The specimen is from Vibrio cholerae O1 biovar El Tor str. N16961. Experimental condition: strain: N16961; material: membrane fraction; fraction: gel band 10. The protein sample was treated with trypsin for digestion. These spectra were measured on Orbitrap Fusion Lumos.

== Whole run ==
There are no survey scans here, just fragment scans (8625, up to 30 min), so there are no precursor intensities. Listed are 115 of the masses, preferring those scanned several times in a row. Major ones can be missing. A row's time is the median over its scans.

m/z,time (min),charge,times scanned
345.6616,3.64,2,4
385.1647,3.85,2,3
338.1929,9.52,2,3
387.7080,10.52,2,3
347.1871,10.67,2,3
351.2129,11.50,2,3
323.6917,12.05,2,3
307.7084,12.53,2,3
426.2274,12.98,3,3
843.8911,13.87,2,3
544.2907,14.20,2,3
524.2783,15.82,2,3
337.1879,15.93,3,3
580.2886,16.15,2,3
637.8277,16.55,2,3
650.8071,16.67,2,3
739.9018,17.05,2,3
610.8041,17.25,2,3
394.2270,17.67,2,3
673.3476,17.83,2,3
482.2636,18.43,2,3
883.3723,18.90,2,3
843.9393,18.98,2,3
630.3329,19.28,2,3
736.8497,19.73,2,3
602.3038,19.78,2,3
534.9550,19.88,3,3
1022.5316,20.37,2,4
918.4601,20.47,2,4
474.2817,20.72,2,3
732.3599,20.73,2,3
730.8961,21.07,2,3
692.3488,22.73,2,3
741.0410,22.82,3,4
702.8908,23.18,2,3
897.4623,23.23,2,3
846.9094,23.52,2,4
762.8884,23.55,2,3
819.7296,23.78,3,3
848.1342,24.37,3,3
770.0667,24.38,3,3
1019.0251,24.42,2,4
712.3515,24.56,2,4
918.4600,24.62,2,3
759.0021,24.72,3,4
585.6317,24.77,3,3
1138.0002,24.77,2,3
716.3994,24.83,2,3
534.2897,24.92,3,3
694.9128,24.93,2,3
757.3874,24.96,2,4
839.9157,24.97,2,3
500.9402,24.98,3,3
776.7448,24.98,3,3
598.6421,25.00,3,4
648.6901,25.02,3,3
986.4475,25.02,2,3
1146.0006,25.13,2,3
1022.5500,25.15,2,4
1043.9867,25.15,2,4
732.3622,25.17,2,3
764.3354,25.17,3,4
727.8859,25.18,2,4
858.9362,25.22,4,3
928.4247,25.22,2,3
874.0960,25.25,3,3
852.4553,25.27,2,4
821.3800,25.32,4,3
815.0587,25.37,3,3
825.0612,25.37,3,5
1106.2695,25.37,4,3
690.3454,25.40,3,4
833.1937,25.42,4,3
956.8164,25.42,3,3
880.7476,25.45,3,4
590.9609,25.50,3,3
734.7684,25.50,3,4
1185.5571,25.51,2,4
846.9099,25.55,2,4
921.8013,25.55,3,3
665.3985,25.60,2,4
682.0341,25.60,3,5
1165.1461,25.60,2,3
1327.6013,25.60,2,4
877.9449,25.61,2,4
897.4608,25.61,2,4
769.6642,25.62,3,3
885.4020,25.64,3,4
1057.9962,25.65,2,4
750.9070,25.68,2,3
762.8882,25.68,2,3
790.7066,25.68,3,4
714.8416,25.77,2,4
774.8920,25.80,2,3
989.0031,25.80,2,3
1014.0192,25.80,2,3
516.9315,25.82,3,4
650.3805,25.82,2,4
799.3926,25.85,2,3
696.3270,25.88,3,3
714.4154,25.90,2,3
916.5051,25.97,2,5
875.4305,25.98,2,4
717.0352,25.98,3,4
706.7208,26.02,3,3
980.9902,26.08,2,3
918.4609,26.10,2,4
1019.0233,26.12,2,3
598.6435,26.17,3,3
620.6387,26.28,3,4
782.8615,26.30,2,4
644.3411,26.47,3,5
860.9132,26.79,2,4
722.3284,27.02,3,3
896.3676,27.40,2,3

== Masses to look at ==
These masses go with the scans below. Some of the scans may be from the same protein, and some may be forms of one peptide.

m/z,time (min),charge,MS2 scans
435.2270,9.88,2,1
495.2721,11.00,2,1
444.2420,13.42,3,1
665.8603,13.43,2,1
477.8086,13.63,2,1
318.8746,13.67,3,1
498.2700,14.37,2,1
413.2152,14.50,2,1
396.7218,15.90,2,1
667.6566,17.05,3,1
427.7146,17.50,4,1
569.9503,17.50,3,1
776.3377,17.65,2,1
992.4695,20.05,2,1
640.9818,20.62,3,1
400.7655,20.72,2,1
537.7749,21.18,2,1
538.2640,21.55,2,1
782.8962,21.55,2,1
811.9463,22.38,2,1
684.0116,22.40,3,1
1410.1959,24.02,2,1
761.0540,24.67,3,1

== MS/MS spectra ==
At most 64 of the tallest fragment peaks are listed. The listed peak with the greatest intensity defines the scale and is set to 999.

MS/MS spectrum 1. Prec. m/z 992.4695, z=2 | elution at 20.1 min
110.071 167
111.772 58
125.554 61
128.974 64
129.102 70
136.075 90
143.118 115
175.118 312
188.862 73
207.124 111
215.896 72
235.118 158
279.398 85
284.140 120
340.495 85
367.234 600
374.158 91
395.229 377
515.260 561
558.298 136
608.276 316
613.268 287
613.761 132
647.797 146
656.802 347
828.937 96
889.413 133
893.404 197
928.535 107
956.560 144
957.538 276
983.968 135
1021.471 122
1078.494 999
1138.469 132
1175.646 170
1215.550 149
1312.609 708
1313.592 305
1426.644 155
Peak labels:
175.118 → y1 +R
515.260 → y4 +PQD
893.404 → y7 +NYT
1021.471 → y8 +Q
1078.494 → y9 +G
1215.550 → y10 +H
608.276 → y10++
1312.609 → y11 +P
656.802 → y11++
1426.644 → y12 +N
395.229 → b4
558.298 → b5 +Y
647.797 → y11-H2O++
889.413 → b8-NH3
367.234 → a4
983.968 → p-NH3++
207.124 → int(PH-CO)
235.118 → int(PH)
110.071 → immonium H
136.075 → immonium Y
Possible sequences:
1) (pyro)-QIGIYNPHGQNYTPQDR (prob. 0.99)

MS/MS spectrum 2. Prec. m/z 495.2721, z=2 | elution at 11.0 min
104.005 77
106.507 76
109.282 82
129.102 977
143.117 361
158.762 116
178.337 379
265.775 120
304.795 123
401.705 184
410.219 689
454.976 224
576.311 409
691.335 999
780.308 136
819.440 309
Peak labels:
576.311 → y5
691.335 → y6 +D
819.440 → y7 +K
410.219 → y7++
401.705 → y7-NH3++
143.117 → a2
Possible sequences:
1) GLKDTTAQR (prob. 0.90)

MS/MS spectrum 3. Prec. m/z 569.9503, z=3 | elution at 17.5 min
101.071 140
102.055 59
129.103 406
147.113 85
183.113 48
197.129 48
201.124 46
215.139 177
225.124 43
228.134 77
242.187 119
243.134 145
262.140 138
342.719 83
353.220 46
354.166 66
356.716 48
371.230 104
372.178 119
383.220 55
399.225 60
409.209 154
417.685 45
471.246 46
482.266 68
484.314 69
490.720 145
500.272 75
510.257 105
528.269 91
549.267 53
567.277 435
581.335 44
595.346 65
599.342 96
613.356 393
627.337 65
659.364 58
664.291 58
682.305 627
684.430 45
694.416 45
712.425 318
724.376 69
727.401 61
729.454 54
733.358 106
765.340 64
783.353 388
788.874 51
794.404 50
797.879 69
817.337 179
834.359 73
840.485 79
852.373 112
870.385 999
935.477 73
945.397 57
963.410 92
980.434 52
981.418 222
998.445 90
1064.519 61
Peak labels:
383.220 → y3 +HAR
659.364 → y5 +YL
935.477 → y7 +FE
1064.519 → y8 +E
733.358 → y12++
797.879 → y13++ +E
243.134 → b2 +LE
372.178 → b3 +E
788.874 → y13-H2O++
225.124 → b2-H2O
354.166 → b3-H2O
215.139 → a2
102.055 → immonium E
Possible sequences:
1) LEEGSKEFEYLHAR (prob. 0.90)
Likely co-fragmented peptide: LKELEVQSTDGTFDK, charge 3, m/z 570.62; its peaks: y1 147.113, b2 242.187, y2 262.140, b3 371.230, y3 409.209, b4 484.314, y4 510.257, y5 567.277, b5 613.356, y6 682.305, b6 712.425, y7 783.353, b7 840.485, y8 870.385, y9 998.445

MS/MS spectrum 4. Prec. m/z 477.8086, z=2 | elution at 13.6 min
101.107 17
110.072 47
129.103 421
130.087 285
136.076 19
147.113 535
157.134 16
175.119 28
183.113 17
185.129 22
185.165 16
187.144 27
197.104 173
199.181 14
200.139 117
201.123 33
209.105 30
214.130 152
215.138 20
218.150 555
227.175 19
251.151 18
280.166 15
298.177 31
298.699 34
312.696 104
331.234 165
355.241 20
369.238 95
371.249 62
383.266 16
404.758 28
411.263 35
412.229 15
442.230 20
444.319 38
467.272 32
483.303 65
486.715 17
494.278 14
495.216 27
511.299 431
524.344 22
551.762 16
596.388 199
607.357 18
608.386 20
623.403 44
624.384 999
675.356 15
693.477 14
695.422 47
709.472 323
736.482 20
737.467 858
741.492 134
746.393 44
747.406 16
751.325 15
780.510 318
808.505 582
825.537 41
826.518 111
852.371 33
Peak labels:
147.113 → y1 +K
218.150 → y2 +A
331.234 → y3 +L
444.319 → y4 +I
741.492 → y7 +PTV
371.249 → y7++
214.130 → b2 +GR
412.229 → b4 +PT
511.299 → b5 +V
624.384 → b6 +I
312.696 → b6++
737.467 → b7 +L
369.238 → b7++
808.505 → b8 +A
404.758 → b8++
129.103 → y1-H2O
130.087 → y1-NH3
200.139 → y2-H2O
201.123 → y2-NH3
197.104 → b2-NH3
494.278 → b5-NH3
607.357 → b6-NH3
483.303 → a5
596.388 → a6
709.472 → a7
780.510 → a8
157.134 → int(LA-CO)
185.129 → int(LA)
199.181 → int(IL-CO)
227.175 → int(IL)
280.166 → int(PTV-H2O)
298.177 → int(PTV)
411.263 → int(PTVI)
524.344 → int(PTVIL)
101.107 → immonium K
Possible sequences:
1) GRPTVILAK (prob. 0.99)

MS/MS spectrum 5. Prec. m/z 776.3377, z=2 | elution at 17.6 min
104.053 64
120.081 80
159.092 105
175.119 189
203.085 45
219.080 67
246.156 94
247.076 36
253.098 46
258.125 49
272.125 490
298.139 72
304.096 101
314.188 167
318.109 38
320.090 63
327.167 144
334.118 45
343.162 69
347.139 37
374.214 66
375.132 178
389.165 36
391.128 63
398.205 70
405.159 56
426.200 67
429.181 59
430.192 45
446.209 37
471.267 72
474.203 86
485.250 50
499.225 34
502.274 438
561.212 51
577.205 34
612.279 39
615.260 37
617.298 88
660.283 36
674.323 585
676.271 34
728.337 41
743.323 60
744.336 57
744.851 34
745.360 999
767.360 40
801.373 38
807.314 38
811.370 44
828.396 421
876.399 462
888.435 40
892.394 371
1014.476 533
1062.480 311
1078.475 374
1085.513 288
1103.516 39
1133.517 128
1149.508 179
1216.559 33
Peak labels:
175.119 → y1 +R
246.156 → y2 +A
374.214 → y3 +Q
502.274 → y4 +Q
617.298 → y5 +D
674.323 → y6 +G
745.360 → y7 +A
892.394 → y8 +M(ox)
1078.475 → y9 +W
1149.508 → y10 +A
272.125 → b3 +VGD
474.203 → b5 +MA
660.283 → b6 +W
807.314 → b7 +M(ox)
485.250 → y4-NH3
728.337 → y7-NH3
828.396 → y8-CH4SO
1014.476 → y9-CH4SO
1085.513 → y10-CH4SO
1216.559 → y11-CH4SO
743.323 → b7-CH4SO
446.209 → a5
744.336 → p-CH4SO++
203.085 → int(MA)
219.080 → int(M(ox)A)
247.076 → int(DM)
258.125 → int(AW)
304.096 → int(GDM)
318.109 → int(DMA)
375.132 → int(GDMA)
389.165 → int(MAW)
391.128 → int(M(ox)AGD)
405.159 → int(AWM(ox))
104.053 → immonium M
159.092 → immonium W
Possible sequences:
1) VGDMAWM(ox)AGDQQAR (prob. 0.98)

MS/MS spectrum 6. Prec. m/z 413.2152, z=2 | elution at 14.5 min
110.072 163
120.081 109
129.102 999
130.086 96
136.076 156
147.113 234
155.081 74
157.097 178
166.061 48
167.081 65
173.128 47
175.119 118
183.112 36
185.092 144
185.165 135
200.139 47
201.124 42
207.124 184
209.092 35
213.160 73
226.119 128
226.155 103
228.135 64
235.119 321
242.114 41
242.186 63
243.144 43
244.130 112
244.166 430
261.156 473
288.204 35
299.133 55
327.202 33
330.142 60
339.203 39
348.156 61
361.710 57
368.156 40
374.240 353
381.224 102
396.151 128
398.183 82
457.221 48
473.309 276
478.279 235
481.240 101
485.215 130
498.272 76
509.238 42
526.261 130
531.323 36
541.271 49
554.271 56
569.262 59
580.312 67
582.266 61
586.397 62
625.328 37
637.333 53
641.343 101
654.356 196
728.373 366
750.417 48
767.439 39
Peak labels:
147.113 → y1 +K
244.166 → y2 +P
381.224 → y3 +H
478.279 → y4 +P
641.343 → y5 +Y
728.373 → y6 +S
185.092 → b2 +PS
348.156 → b3 +Y
582.266 → b5 +PH
129.102 → y1-H2O
130.086 → y1-NH3
226.155 → y2-H2O
167.081 → b2-H2O
330.142 → b3-H2O
157.097 → a2
554.271 → a5
398.183 → int(YPH)
485.215 → int(SYPH)
110.072 → immonium H
136.076 → immonium Y
Possible sequences:
1) PSYPHPK (prob. 0.99)

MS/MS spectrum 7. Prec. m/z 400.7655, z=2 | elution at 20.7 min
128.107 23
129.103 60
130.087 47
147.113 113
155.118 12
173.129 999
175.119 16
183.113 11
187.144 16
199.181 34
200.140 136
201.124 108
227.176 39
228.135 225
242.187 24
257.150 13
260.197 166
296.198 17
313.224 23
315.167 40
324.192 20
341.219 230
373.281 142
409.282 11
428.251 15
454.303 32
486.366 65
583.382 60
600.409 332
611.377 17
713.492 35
Peak labels:
147.113 → y1 +K
260.197 → y2 +L
373.281 → y3 +L
486.366 → y4 +I
600.409 → y5 +N
713.492 → y6 +L
201.124 → b2 +SL
315.167 → b3 +N
428.251 → b4 +I
129.103 → y1-H2O
130.087 → y1-NH3
242.187 → y2-H2O
583.382 → y5-NH3
183.113 → b2-H2O
173.129 → a2
199.181 → int(IL-CO)
200.140 → int(LN-CO)
227.176 → int(IL)
228.135 → int(LN)
341.219 → int(LNI)
454.303 → int(LNIL)
Possible sequences:
1) SLNILLK (prob. 0.99)

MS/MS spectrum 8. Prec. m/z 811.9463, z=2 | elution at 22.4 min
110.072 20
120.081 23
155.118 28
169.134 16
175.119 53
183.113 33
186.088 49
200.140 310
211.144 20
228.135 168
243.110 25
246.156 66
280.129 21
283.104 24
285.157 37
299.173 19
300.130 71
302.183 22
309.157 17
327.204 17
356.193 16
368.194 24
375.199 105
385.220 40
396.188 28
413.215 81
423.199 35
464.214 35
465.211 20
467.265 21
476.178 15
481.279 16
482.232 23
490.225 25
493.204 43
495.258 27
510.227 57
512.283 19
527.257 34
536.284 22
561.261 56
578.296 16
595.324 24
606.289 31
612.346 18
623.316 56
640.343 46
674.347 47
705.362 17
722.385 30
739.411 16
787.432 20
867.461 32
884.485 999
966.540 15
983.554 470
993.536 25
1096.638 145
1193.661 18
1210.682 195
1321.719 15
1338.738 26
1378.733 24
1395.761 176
Peak labels:
175.119 → y1 +R
246.156 → y2 +A
375.199 → y3 +E
490.225 → y4 +D
561.261 → y5 +A
674.347 → y6 +I
787.432 → y7 +I
884.485 → y8 +P
983.554 → y9 +V
1096.638 → y10 +I
1210.682 → y11 +N
1338.738 → y12 +Q
1395.761 → y13 +G
228.135 → b2 +NI
285.157 → b3 +G
413.215 → b4 +Q
527.257 → b5 +N
640.343 → b6 +I
739.411 → b7 +V
867.461 → y8-NH3
1193.661 → y11-NH3
1321.719 → y12-NH3
1378.733 → y13-NH3
396.188 → b4-NH3
510.227 → b5-NH3
623.316 → b6-NH3
722.385 → b7-NH3
200.140 → a2
385.220 → a4
612.346 → a6
186.088 → int(GQ)
211.144 → int(PI)
243.110 → int(QN)
299.173 → int(IGQ)
300.130 → int(GQN)
327.204 → int(NIV)
356.193 → int(QNI)
Possible sequences:
1) NIGQNIVPIIADEAR (prob. 0.99)

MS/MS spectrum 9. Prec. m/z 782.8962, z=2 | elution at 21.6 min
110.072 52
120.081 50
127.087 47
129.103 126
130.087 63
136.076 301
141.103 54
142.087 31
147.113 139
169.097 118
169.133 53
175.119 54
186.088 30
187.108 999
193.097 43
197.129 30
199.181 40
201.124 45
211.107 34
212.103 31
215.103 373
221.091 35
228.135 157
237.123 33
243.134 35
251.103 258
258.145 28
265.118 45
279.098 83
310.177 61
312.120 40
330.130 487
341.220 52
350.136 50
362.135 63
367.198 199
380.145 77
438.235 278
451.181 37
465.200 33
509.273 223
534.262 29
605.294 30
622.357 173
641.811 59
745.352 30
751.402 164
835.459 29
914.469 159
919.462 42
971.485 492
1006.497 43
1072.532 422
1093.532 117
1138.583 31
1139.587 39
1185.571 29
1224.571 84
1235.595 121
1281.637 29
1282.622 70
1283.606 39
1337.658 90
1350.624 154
Peak labels:
175.119 → y1 +R
919.462 → y8
1006.497 → y9 +S
1093.532 → y10 +S
1224.571 → y11 +M
1337.658 → y12 +L
228.135 → b2 +VQ
341.220 → b3 +L
211.107 → b2-NH3
Possible sequences:
1) VQLMSSGTIMNEVR (prob. 0.90)
Likely co-fragmented peptide: DVDYTGYELAAGYK, charge 2, m/z 782.86; its peaks: y1 147.113, b2 215.103, y2 310.177, b3 330.130, y3 367.198, y4 438.235, y5 509.273, y6 622.357, y7 751.402, y8 914.469, y9 971.485, y10 1072.532, y11 1235.595, y12 1350.624

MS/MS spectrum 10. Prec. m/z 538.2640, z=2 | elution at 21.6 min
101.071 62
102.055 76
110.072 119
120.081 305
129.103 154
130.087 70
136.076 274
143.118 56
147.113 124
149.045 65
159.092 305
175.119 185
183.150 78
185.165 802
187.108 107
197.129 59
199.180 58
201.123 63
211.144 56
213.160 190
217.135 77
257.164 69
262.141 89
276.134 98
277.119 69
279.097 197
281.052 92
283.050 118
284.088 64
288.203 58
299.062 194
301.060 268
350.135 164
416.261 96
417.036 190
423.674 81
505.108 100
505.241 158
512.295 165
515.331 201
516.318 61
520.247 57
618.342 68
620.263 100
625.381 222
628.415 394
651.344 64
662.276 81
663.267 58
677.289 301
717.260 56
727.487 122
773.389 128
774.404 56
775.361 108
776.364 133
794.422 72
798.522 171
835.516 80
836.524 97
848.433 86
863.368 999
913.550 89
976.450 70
Peak labels:
147.113 → y1 +K
262.141 → y2 +D
505.241 → y4 +GW
620.263 → y5 +N(deam)
677.289 → y6 +G
863.368 → y7 +W
976.450 → y8 +I
213.160 → b2 +VI
129.103 → y1-H2O
130.087 → y1-NH3
423.674 → y7-NH3++
185.165 → a2
159.092 → immonium W
Possible sequences:
1) VIWGN(deam)GWDK (prob. 0.99)

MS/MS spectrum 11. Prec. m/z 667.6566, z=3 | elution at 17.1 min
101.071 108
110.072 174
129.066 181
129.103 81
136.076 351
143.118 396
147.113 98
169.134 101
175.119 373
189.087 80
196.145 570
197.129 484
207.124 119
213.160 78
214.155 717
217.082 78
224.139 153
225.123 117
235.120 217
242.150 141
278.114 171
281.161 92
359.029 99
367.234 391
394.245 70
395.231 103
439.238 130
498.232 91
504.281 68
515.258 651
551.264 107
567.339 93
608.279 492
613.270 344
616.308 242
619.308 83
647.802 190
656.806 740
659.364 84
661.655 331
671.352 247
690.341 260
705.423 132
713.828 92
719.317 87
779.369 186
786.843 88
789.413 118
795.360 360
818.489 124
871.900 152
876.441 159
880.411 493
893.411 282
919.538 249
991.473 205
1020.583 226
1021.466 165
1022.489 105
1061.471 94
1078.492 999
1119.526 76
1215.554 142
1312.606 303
Against scan 1, this peptide measures about 17.02 Da heavier. Shared peaks include that scan's y4, y7, y8, y9, y10, y10++, y11 and y11++.
Peak labels:
175.119 → y1 +R
515.258 → y4 +PQD
616.308 → y5 +T
779.369 → y6 +Y
893.411 → y7 +N
1021.466 → y8 +Q
1078.492 → y9 +G
1215.554 → y10 +H
608.279 → y10++
1312.606 → y11 +P
656.806 → y11++
713.828 → y12++ +N
795.360 → y13++ +Y
880.411 → y15++ +GI
242.150 → b2 +QI
498.232 → y4-NH3
1061.471 → y9-NH3
647.802 → y11-H2O++
786.843 → y13-NH3++
871.900 → y15-NH3++
224.139 → b2-H2O
225.123 → b2-NH3
281.161 → b3-H2O
394.245 → b4-H2O
395.231 → b4-NH3
671.352 → b6-H2O
101.071 → a1
214.155 → a2
661.655 → p-H2O+++
207.124 → int(PH-CO)
235.120 → int(PH)
278.114 → int(YN)
110.072 → immonium H
136.076 → immonium Y
Possible sequences:
1) QIGIYNPHGQNYTPQDR (prob. 0.99)

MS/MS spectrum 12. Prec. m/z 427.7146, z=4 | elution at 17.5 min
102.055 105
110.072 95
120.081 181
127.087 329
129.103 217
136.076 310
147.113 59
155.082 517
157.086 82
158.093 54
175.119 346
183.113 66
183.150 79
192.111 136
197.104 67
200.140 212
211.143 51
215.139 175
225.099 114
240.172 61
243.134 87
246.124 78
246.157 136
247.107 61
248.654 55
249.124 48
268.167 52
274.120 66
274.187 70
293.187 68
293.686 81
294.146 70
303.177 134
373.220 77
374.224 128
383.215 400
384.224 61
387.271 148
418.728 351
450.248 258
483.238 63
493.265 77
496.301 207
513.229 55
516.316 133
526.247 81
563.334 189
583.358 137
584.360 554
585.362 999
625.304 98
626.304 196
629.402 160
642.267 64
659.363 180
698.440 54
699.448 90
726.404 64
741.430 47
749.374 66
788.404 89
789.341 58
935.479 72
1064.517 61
Same neutral mass as scan 3, in a different charge state and at about the same time. Recurring here: that scan's b2, y3, y5, y7 and y8.
Peak labels:
175.119 → y1 +R
246.157 → y2 +A
383.215 → y3 +H
192.111 → y3++
496.301 → y4 +L
248.654 → y4++
659.363 → y5 +Y
788.404 → y6 +E
935.479 → y7 +F
1064.517 → y8 +E
243.134 → b2 +LE
158.093 → y1-NH3
215.139 → a2
102.055 → immonium E
110.072 → immonium H
120.081 → immonium F
136.076 → immonium Y
Possible sequences:
1) LEEGSKEFEYLHAR (prob. 0.99)

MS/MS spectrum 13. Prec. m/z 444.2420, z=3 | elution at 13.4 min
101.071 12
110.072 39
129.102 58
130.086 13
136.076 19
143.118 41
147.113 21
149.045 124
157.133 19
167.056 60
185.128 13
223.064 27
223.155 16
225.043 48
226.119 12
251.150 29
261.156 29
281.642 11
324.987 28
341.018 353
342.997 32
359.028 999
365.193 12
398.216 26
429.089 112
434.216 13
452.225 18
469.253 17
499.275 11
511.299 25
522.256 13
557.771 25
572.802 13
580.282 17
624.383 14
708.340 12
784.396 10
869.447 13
Peak labels:
147.113 → y1 +K
261.156 → y2 +N
869.447 → y8
499.275 → y9++ +K
129.102 → y1-H2O
130.086 → y1-NH3
143.118 → a2
110.072 → immonium H
136.076 → immonium Y
Possible sequences:
1) GIYKLETHAGNK (prob. 0.90)

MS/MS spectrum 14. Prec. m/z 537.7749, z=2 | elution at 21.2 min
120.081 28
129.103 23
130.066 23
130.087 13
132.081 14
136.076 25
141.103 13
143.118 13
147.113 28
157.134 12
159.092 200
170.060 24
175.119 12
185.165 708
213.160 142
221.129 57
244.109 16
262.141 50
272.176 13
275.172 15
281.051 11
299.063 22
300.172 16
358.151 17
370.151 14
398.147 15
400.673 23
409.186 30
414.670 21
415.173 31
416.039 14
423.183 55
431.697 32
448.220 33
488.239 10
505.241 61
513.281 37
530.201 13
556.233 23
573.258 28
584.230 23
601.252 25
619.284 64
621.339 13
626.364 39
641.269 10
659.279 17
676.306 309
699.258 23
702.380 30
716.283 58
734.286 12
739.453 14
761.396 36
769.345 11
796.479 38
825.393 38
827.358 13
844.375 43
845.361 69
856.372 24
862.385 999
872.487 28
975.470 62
Relative to scan 10, the neutral mass is about 0.98 Da lighter. Shared peaks include that scan's b2, y1, y2 and y4. Moved by the same mass: that scan's y5 to 619.284, y6 to 676.306, y7 to 862.385, y8 to 975.470.
Peak labels:
147.113 → y1 +K
262.141 → y2 +D
448.220 → y3 +W
505.241 → y4 +G
619.284 → y5 +N
676.306 → y6 +G
862.385 → y7 +W
431.697 → y7++
975.470 → y8 +I
488.239 → y8++
213.160 → b2 +VI
129.103 → y1-H2O
130.087 → y1-NH3
659.279 → y6-NH3
844.375 → y7-H2O
845.361 → y7-NH3
423.183 → y7-NH3++
185.165 → a2
244.109 → int(WG)
272.176 → int(IW-CO)
300.172 → int(IW)
358.151 → int(WGN)
415.173 → int(WGNG)
159.092 → immonium W
Possible sequences:
1) VIWGNGWDK (prob. 0.90)

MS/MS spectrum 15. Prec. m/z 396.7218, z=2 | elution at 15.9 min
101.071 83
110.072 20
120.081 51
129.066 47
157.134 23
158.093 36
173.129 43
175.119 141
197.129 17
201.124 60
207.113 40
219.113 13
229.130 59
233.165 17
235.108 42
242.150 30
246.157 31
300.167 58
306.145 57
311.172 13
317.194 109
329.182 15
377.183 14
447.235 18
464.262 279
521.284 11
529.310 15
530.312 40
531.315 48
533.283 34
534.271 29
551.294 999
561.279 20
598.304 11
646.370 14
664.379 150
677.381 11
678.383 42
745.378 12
Peak labels:
175.119 → y1 +R
246.157 → y2 +A
317.194 → y3 +A
464.262 → y4 +F
551.294 → y5 +S
664.379 → y6 +I
129.066 → b2 +GA
242.150 → b3 +I
329.182 → b4 +S
158.093 → y1-NH3
229.130 → y2-NH3
300.167 → y3-NH3
447.235 → y4-NH3
533.283 → y5-H2O
534.271 → y5-NH3
646.370 → y6-H2O
311.172 → b4-H2O
101.071 → a2
173.129 → int(IS-CO)
201.124 → int(IS)
207.113 → int(SF-CO)
219.113 → int(FA)
235.108 → int(SF)
306.145 → int(SFA)
377.183 → int(SFAA)
120.081 → immonium F
Possible sequences:
1) GAISFAAR (prob. 0.99)

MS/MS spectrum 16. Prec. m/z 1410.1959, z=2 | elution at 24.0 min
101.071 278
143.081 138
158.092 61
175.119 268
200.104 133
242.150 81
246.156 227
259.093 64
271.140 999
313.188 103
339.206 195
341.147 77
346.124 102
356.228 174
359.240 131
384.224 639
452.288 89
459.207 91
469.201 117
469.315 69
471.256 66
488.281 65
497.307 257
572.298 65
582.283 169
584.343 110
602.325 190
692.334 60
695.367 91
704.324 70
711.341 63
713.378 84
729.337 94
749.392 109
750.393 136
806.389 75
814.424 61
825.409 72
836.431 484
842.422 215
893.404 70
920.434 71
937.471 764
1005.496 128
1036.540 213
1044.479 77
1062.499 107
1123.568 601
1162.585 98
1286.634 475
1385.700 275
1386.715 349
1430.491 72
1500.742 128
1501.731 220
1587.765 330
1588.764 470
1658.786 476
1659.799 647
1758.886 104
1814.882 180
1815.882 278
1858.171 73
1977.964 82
Peak labels:
175.119 → y1 +R
246.156 → y2 +A
359.240 → y3 +L
488.281 → y4 +E
602.325 → y5 +N
749.392 → y6 +F
836.431 → y7 +S
937.471 → y8 +T
1036.540 → y9 +V
1123.568 → y10 +S
1286.634 → y11 +Y
1385.700 → y12 +V
1500.742 → y13 +D
1587.765 → y14 +S
1658.786 → y15 +A
1814.882 → y17 +GV
1977.964 → y18 +Y
143.081 → b2 +AA
271.140 → b3 +Q
384.224 → b4 +I
497.307 → b5 +L
584.343 → b6 +S
713.378 → b7 +E
842.422 → b8 +E
1005.496 → b9 +Y
1062.499 → b10 +G
158.092 → y1-NH3
471.256 → y4-NH3
920.434 → y8-NH3
695.367 → b7-H2O
825.409 → b8-NH3
356.228 → a4
469.315 → a5
814.424 → a8
200.104 → int(AQ)
242.150 → int(QI)
259.093 → int(EE)
313.188 → int(AQI)
346.124 → int(SEE)
459.207 → int(LSEE)
101.071 → immonium Q
1386.715 → y12 iso1
1588.764 → y14 iso1
1659.799 → y15 iso1
1815.882 → y17 iso1
Possible sequences:
1) AAQILSEEYGVASDVYSVTSFNELAR (prob. 0.99)

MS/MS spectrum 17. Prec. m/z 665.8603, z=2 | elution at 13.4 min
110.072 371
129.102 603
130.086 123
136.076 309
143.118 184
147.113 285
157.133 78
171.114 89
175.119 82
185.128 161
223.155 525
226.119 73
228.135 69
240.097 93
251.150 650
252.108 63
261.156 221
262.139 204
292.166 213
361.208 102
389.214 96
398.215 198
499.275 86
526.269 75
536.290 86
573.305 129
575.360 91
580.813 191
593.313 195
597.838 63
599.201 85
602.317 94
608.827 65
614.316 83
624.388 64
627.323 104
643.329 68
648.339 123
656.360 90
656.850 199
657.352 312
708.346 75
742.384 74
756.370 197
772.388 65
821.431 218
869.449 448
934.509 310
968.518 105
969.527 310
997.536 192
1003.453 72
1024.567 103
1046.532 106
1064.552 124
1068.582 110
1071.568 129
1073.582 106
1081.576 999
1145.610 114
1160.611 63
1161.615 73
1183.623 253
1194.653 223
The same neutral mass as scan 13, at another charge and at about the same time. Recurring here: that scan's y1, y2, y8 and y9++.
Peak labels:
147.113 → y1 +K
261.156 → y2 +N
389.214 → y4 +AG
526.269 → y5 +H
627.323 → y6 +T
756.370 → y7 +E
869.449 → y8 +L
997.536 → y9 +K
499.275 → y9++
1160.611 → y10 +Y
580.813 → y10++
171.114 → b2 +GI
575.360 → b5 +YKL
129.102 → y1-H2O
130.086 → y1-NH3
143.118 → a2
656.850 → p-H2O++
657.352 → p-NH3++
110.072 → immonium H
136.076 → immonium Y
1161.615 → y10 iso1
Possible sequences:
1) GIYKLETHAGNK (prob. 0.99)

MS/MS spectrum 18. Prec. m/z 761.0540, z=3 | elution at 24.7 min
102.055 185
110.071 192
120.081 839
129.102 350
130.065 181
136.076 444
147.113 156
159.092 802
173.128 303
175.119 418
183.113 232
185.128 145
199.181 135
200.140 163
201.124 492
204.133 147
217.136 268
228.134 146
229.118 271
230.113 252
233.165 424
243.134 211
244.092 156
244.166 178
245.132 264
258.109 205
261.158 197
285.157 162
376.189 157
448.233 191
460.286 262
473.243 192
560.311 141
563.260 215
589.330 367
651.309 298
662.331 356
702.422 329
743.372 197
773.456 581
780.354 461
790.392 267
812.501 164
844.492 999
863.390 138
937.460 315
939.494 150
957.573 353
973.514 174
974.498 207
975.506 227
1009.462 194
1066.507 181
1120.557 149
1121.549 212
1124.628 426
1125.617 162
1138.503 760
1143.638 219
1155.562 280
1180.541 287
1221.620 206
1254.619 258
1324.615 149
Peak labels:
175.119 → y1 +R
460.286 → y4 +SVV
589.330 → y5 +E
702.422 → y6 +L
773.456 → y7 +A
844.492 → y8 +A
957.573 → y9 +L
651.309 → b6
780.354 → b7 +E
1009.462 → b9 +TQ
1138.503 → b10 +E
863.390 → b8-H2O
102.055 → immonium E
110.071 → immonium H
159.092 → immonium W
Possible sequences:
1) HDVDALETQEWLAALESVVR (prob. 0.99)

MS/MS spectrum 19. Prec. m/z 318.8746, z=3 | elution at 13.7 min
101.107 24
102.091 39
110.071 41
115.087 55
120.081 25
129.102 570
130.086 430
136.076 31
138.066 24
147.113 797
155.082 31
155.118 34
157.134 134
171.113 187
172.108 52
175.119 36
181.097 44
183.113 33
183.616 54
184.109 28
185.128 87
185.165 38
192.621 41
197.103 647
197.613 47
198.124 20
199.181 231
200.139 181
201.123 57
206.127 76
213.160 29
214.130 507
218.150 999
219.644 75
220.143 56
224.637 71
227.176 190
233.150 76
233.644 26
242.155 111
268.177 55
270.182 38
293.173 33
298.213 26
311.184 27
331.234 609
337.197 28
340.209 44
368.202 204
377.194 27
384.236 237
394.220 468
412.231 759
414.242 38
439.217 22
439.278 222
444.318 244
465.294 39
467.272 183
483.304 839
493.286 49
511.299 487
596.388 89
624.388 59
The same neutral mass as scan 4, at another charge and at about the same time. Shared peaks include scan 4's b2, b4, b5, b6, y1, y2, y3 and y4.
Peak labels:
147.113 → y1 +K
218.150 → y2 +A
331.234 → y3 +L
444.318 → y4 +I
214.130 → b2 +GR
311.184 → b3 +P
412.231 → b4 +T
511.299 → b5 +V
624.388 → b6 +I
129.102 → y1-H2O
130.086 → y1-NH3
200.139 → y2-H2O
201.123 → y2-NH3
197.103 → b2-NH3
293.173 → b3-H2O
394.220 → b4-H2O
197.613 → b4-H2O++
493.286 → b5-H2O
384.236 → a4
483.304 → a5
596.388 → a6
157.134 → int(LA-CO)
185.128 → int(LA)
185.165 → int(VI-CO)
199.181 → int(IL-CO)
213.160 → int(VI)
227.176 → int(IL)
298.213 → int(ILA)
101.107 → immonium K
Possible sequences:
1) GRPTVILAK (prob. 0.99)

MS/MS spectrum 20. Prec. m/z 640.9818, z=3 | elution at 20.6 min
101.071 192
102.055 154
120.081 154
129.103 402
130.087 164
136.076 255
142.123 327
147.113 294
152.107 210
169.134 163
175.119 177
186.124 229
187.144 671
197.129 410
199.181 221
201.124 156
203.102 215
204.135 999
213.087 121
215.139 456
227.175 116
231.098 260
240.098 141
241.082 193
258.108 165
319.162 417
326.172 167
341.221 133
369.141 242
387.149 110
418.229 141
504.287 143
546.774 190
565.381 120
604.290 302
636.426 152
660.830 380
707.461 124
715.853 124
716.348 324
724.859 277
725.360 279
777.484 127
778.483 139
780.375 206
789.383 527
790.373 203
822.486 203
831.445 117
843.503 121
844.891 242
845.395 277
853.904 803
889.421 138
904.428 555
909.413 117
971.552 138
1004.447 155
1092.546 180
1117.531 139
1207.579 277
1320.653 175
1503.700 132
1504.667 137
Peak labels:
147.113 → y1 +K
204.135 → y2 +G
319.162 → y3 +D
418.229 → y4 +V
1092.546 → y9
546.774 → y9++
1207.579 → y10 +D
604.290 → y10++
1320.653 → y11 +L
660.830 → y11++
724.859 → y12++ +Q
789.383 → y13++ +E
853.904 → y14++ +E
904.428 → y15++ +T
215.139 → b2 +LT
1503.700 → b12
129.103 → y1-H2O
130.087 → y1-NH3
186.124 → y2-H2O
715.853 → y12-H2O++
716.348 → y12-NH3++
780.375 → y13-H2O++
844.891 → y14-H2O++
845.395 → y14-NH3++
197.129 → b2-H2O
326.172 → b3-H2O
187.144 → a2
203.102 → int(TE-CO)
213.087 → int(TE-H2O)
231.098 → int(TE)
240.098 → int(EQ-H2O)
258.108 → int(EQ)
369.141 → int(EEQ-H2O)
387.149 → int(EEQ)
101.071 → immonium Q
102.055 → immonium E
120.081 → immonium F
725.360 → y12++ iso1
Possible sequences:
1) LTEEQLDNFRQEVDGK (prob. 0.99)
Likely co-fragmented peptide: RPVVIAADQGAEVQQLVK, charge 3, m/z 641.03; its peaks: b5 565.381, b7 707.461, b8 822.486, y9 971.552

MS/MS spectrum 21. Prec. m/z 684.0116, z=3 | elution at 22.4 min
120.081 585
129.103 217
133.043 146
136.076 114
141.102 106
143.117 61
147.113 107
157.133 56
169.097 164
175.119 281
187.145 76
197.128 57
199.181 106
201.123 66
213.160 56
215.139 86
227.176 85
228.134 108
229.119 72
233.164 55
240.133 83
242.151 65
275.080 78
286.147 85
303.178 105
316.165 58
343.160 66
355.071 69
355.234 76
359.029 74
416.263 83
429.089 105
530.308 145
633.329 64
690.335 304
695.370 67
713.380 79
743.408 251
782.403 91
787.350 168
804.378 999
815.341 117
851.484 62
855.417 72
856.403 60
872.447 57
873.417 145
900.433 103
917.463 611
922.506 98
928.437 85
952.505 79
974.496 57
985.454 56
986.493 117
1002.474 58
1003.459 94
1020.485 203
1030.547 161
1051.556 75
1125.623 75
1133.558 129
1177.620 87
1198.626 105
Peak labels:
175.119 → y1 +R
303.178 → y2 +Q
416.263 → y3 +L
530.308 → y4 +N
690.335 → y5 +C(cam)
804.378 → y6 +N
917.463 → y7 +I
1030.547 → y8 +L
1177.620 → y9 +F
713.380 → b6
873.417 → b7 +C(cam)
1020.485 → b8 +F
1133.558 → b9 +L
286.147 → y2-NH3
787.350 → y6-NH3
900.433 → y7-NH3
240.133 → b2-H2O
695.370 → b6-H2O
1002.474 → b8-H2O
1003.459 → b8-NH3
199.181 → int(LI-CO)
201.123 → int(LD-CO)
227.176 → int(LI)
228.134 → int(NL)
229.119 → int(LD)
242.151 → int(LQ)
275.080 → int(NC(cam))
343.160 → int(LDN)
120.081 → immonium F
133.043 → immonium C(cam)
Possible sequences:
1) EKLDNLC(cam)FLINC(cam)NLQR (prob. 0.99)

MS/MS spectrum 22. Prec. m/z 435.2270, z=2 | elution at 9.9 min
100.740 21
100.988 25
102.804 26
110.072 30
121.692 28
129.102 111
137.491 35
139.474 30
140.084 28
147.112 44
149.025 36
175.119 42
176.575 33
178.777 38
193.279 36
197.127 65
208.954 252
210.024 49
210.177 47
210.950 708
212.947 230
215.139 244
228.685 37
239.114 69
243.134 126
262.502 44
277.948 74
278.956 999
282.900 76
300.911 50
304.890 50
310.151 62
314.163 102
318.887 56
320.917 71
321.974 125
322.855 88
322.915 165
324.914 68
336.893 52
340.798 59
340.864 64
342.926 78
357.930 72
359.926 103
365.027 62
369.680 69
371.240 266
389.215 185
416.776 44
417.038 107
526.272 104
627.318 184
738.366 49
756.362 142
Compared with scan 17, this peptide measures about 461.27 Da lighter. Shared peaks include that scan's y1, y4, y5, y6 and y7.
Peak labels:
147.112 → y1 +K
389.215 → y4 +AGN
526.272 → y5 +H
627.318 → y6 +T
314.163 → y6++
756.362 → y7 +E
243.134 → b2 +LE
129.102 → y1-H2O
369.680 → y7-H2O++
215.139 → a2
310.151 → int(THA)
110.072 → immonium H
Possible sequences:
1) LETHAGNK (prob. 0.99)

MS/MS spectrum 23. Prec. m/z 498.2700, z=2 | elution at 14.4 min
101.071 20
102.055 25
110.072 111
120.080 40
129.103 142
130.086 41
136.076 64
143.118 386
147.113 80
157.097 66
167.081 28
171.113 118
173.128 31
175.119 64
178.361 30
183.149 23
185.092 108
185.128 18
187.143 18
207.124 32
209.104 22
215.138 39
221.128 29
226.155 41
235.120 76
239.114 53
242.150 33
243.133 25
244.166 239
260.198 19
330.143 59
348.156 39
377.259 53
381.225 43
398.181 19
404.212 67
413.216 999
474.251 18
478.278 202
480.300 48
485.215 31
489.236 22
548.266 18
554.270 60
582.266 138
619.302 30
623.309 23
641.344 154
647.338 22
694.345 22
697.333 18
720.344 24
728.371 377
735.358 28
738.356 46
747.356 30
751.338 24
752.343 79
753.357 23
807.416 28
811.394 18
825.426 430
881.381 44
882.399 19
Compared with scan 6, this peptide measures about 170.11 Da heavier. Shared peaks include scan 6's y1, y2, y3, y4, y5 and y6.
Peak labels:
147.113 → y1 +K
244.166 → y2 +P
381.225 → y3 +H
478.278 → y4 +P
641.344 → y5 +Y
728.371 → y6 +S
825.426 → y7 +P
413.216 → y7++
171.113 → b2 +GL
129.103 → y1-H2O
130.086 → y1-NH3
226.155 → y2-H2O
807.416 → y7-H2O
404.212 → y7-H2O++
143.118 → a2
157.097 → int(PS-CO)
167.081 → int(PS-H2O)
185.092 → int(PS)
207.124 → int(PH-CO)
235.120 → int(PH)
330.143 → int(PSY-H2O)
348.156 → int(PSY)
398.181 → int(YPH)
485.215 → int(SYPH)
582.266 → int(PSYPH)
110.072 → immonium H
136.076 → immonium Y
Possible sequences:
1) GLPSYPHPK (prob. 0.99)

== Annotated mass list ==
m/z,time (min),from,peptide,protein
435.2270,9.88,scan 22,LETHAGNK,Pyruvate dehydrogenase E1 component (Q9KPF4)
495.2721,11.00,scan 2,GLKDTTAQR,Pyruvate dehydrogenase E1 component (Q9KPF4)
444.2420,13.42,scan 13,GIYKLETHAGNK,Pyruvate dehydrogenase E1 component (Q9KPF4)
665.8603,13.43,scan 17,GIYKLETHAGNK,Pyruvate dehydrogenase E1 component (Q9KPF4)
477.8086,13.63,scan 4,GRPTVILAK,Pyruvate dehydrogenase E1 component (Q9KPF4)
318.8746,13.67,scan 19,GRPTVILAK,Pyruvate dehydrogenase E1 component (Q9KPF4)
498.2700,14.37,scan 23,GLPSYPHPK,Pyruvate dehydrogenase E1 component (Q9KPF4)
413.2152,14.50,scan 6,PSYPHPK,Pyruvate dehydrogenase E1 component (Q9KPF4)
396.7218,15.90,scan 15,GAISFAAR,Pyruvate dehydrogenase E1 component (Q9KPF4)
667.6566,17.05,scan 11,QIGIYNPHGQNYTPQDR,Pyruvate dehydrogenase E1 component (Q9KPF4)
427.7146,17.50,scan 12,LEEGSKEFEYLHAR,Pyruvate dehydrogenase E1 component (Q9KPF4)
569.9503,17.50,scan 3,LEEGSKEFEYLHAR,Pyruvate dehydrogenase E1 component (Q9KPF4)
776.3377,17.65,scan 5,VGDMAWM(ox)AGDQQAR,Pyruvate dehydrogenase E1 component (Q9KPF4)
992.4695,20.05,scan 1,(pyro)-QIGIYNPHGQNYTPQDR,Pyruvate dehydrogenase E1 component (Q9KPF4)
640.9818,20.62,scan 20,LTEEQLDNFRQEVDGK,Pyruvate dehydrogenase E1 component (Q9KPF4)
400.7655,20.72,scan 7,SLNILLK,Pyruvate dehydrogenase E1 component (Q9KPF4)
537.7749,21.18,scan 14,VIWGNGWDK,Pyruvate dehydrogenase E1 component (Q9KPF4)
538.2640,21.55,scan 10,VIWGN(deam)GWDK,Pyruvate dehydrogenase E1 component (Q9KPF4)
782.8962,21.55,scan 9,VQLMSSGTIMNEVR,Pyruvate dehydrogenase E1 component (Q9KPF4)
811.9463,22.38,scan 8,NIGQNIVPIIADEAR,Pyruvate dehydrogenase E1 component (Q9KPF4)
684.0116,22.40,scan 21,EKLDNLC(cam)FLINC(cam)NLQR,Pyruvate dehydrogenase E1 component (Q9KPF4)
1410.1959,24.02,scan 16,AAQILSEEYGVASDVYSVTSFNELAR,Pyruvate dehydrogenase E1 component (Q9KPF4)
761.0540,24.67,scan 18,HDVDALETQEWLAALESVVR,Pyruvate dehydrogenase E1 component (Q9KPF4)

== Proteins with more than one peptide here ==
- Scans 1, 2, 3, 4, 5, 6, 7, 8, 9, 10, 11, 12, 13, 14, 15, 16, 17, 18, 19, 20, 21, 22 and 23: 18 peptides of Pyruvate dehydrogenase E1 component (VC_2414, Q9KPF4). These scans cover residues 6-25, 156-180, 214-222, 239-262, 291-299, 380-388, 442-455, 502-508, 511-525, 535-551, 608-621, 712-723, 726-739 and 741-766 of its 886 residues.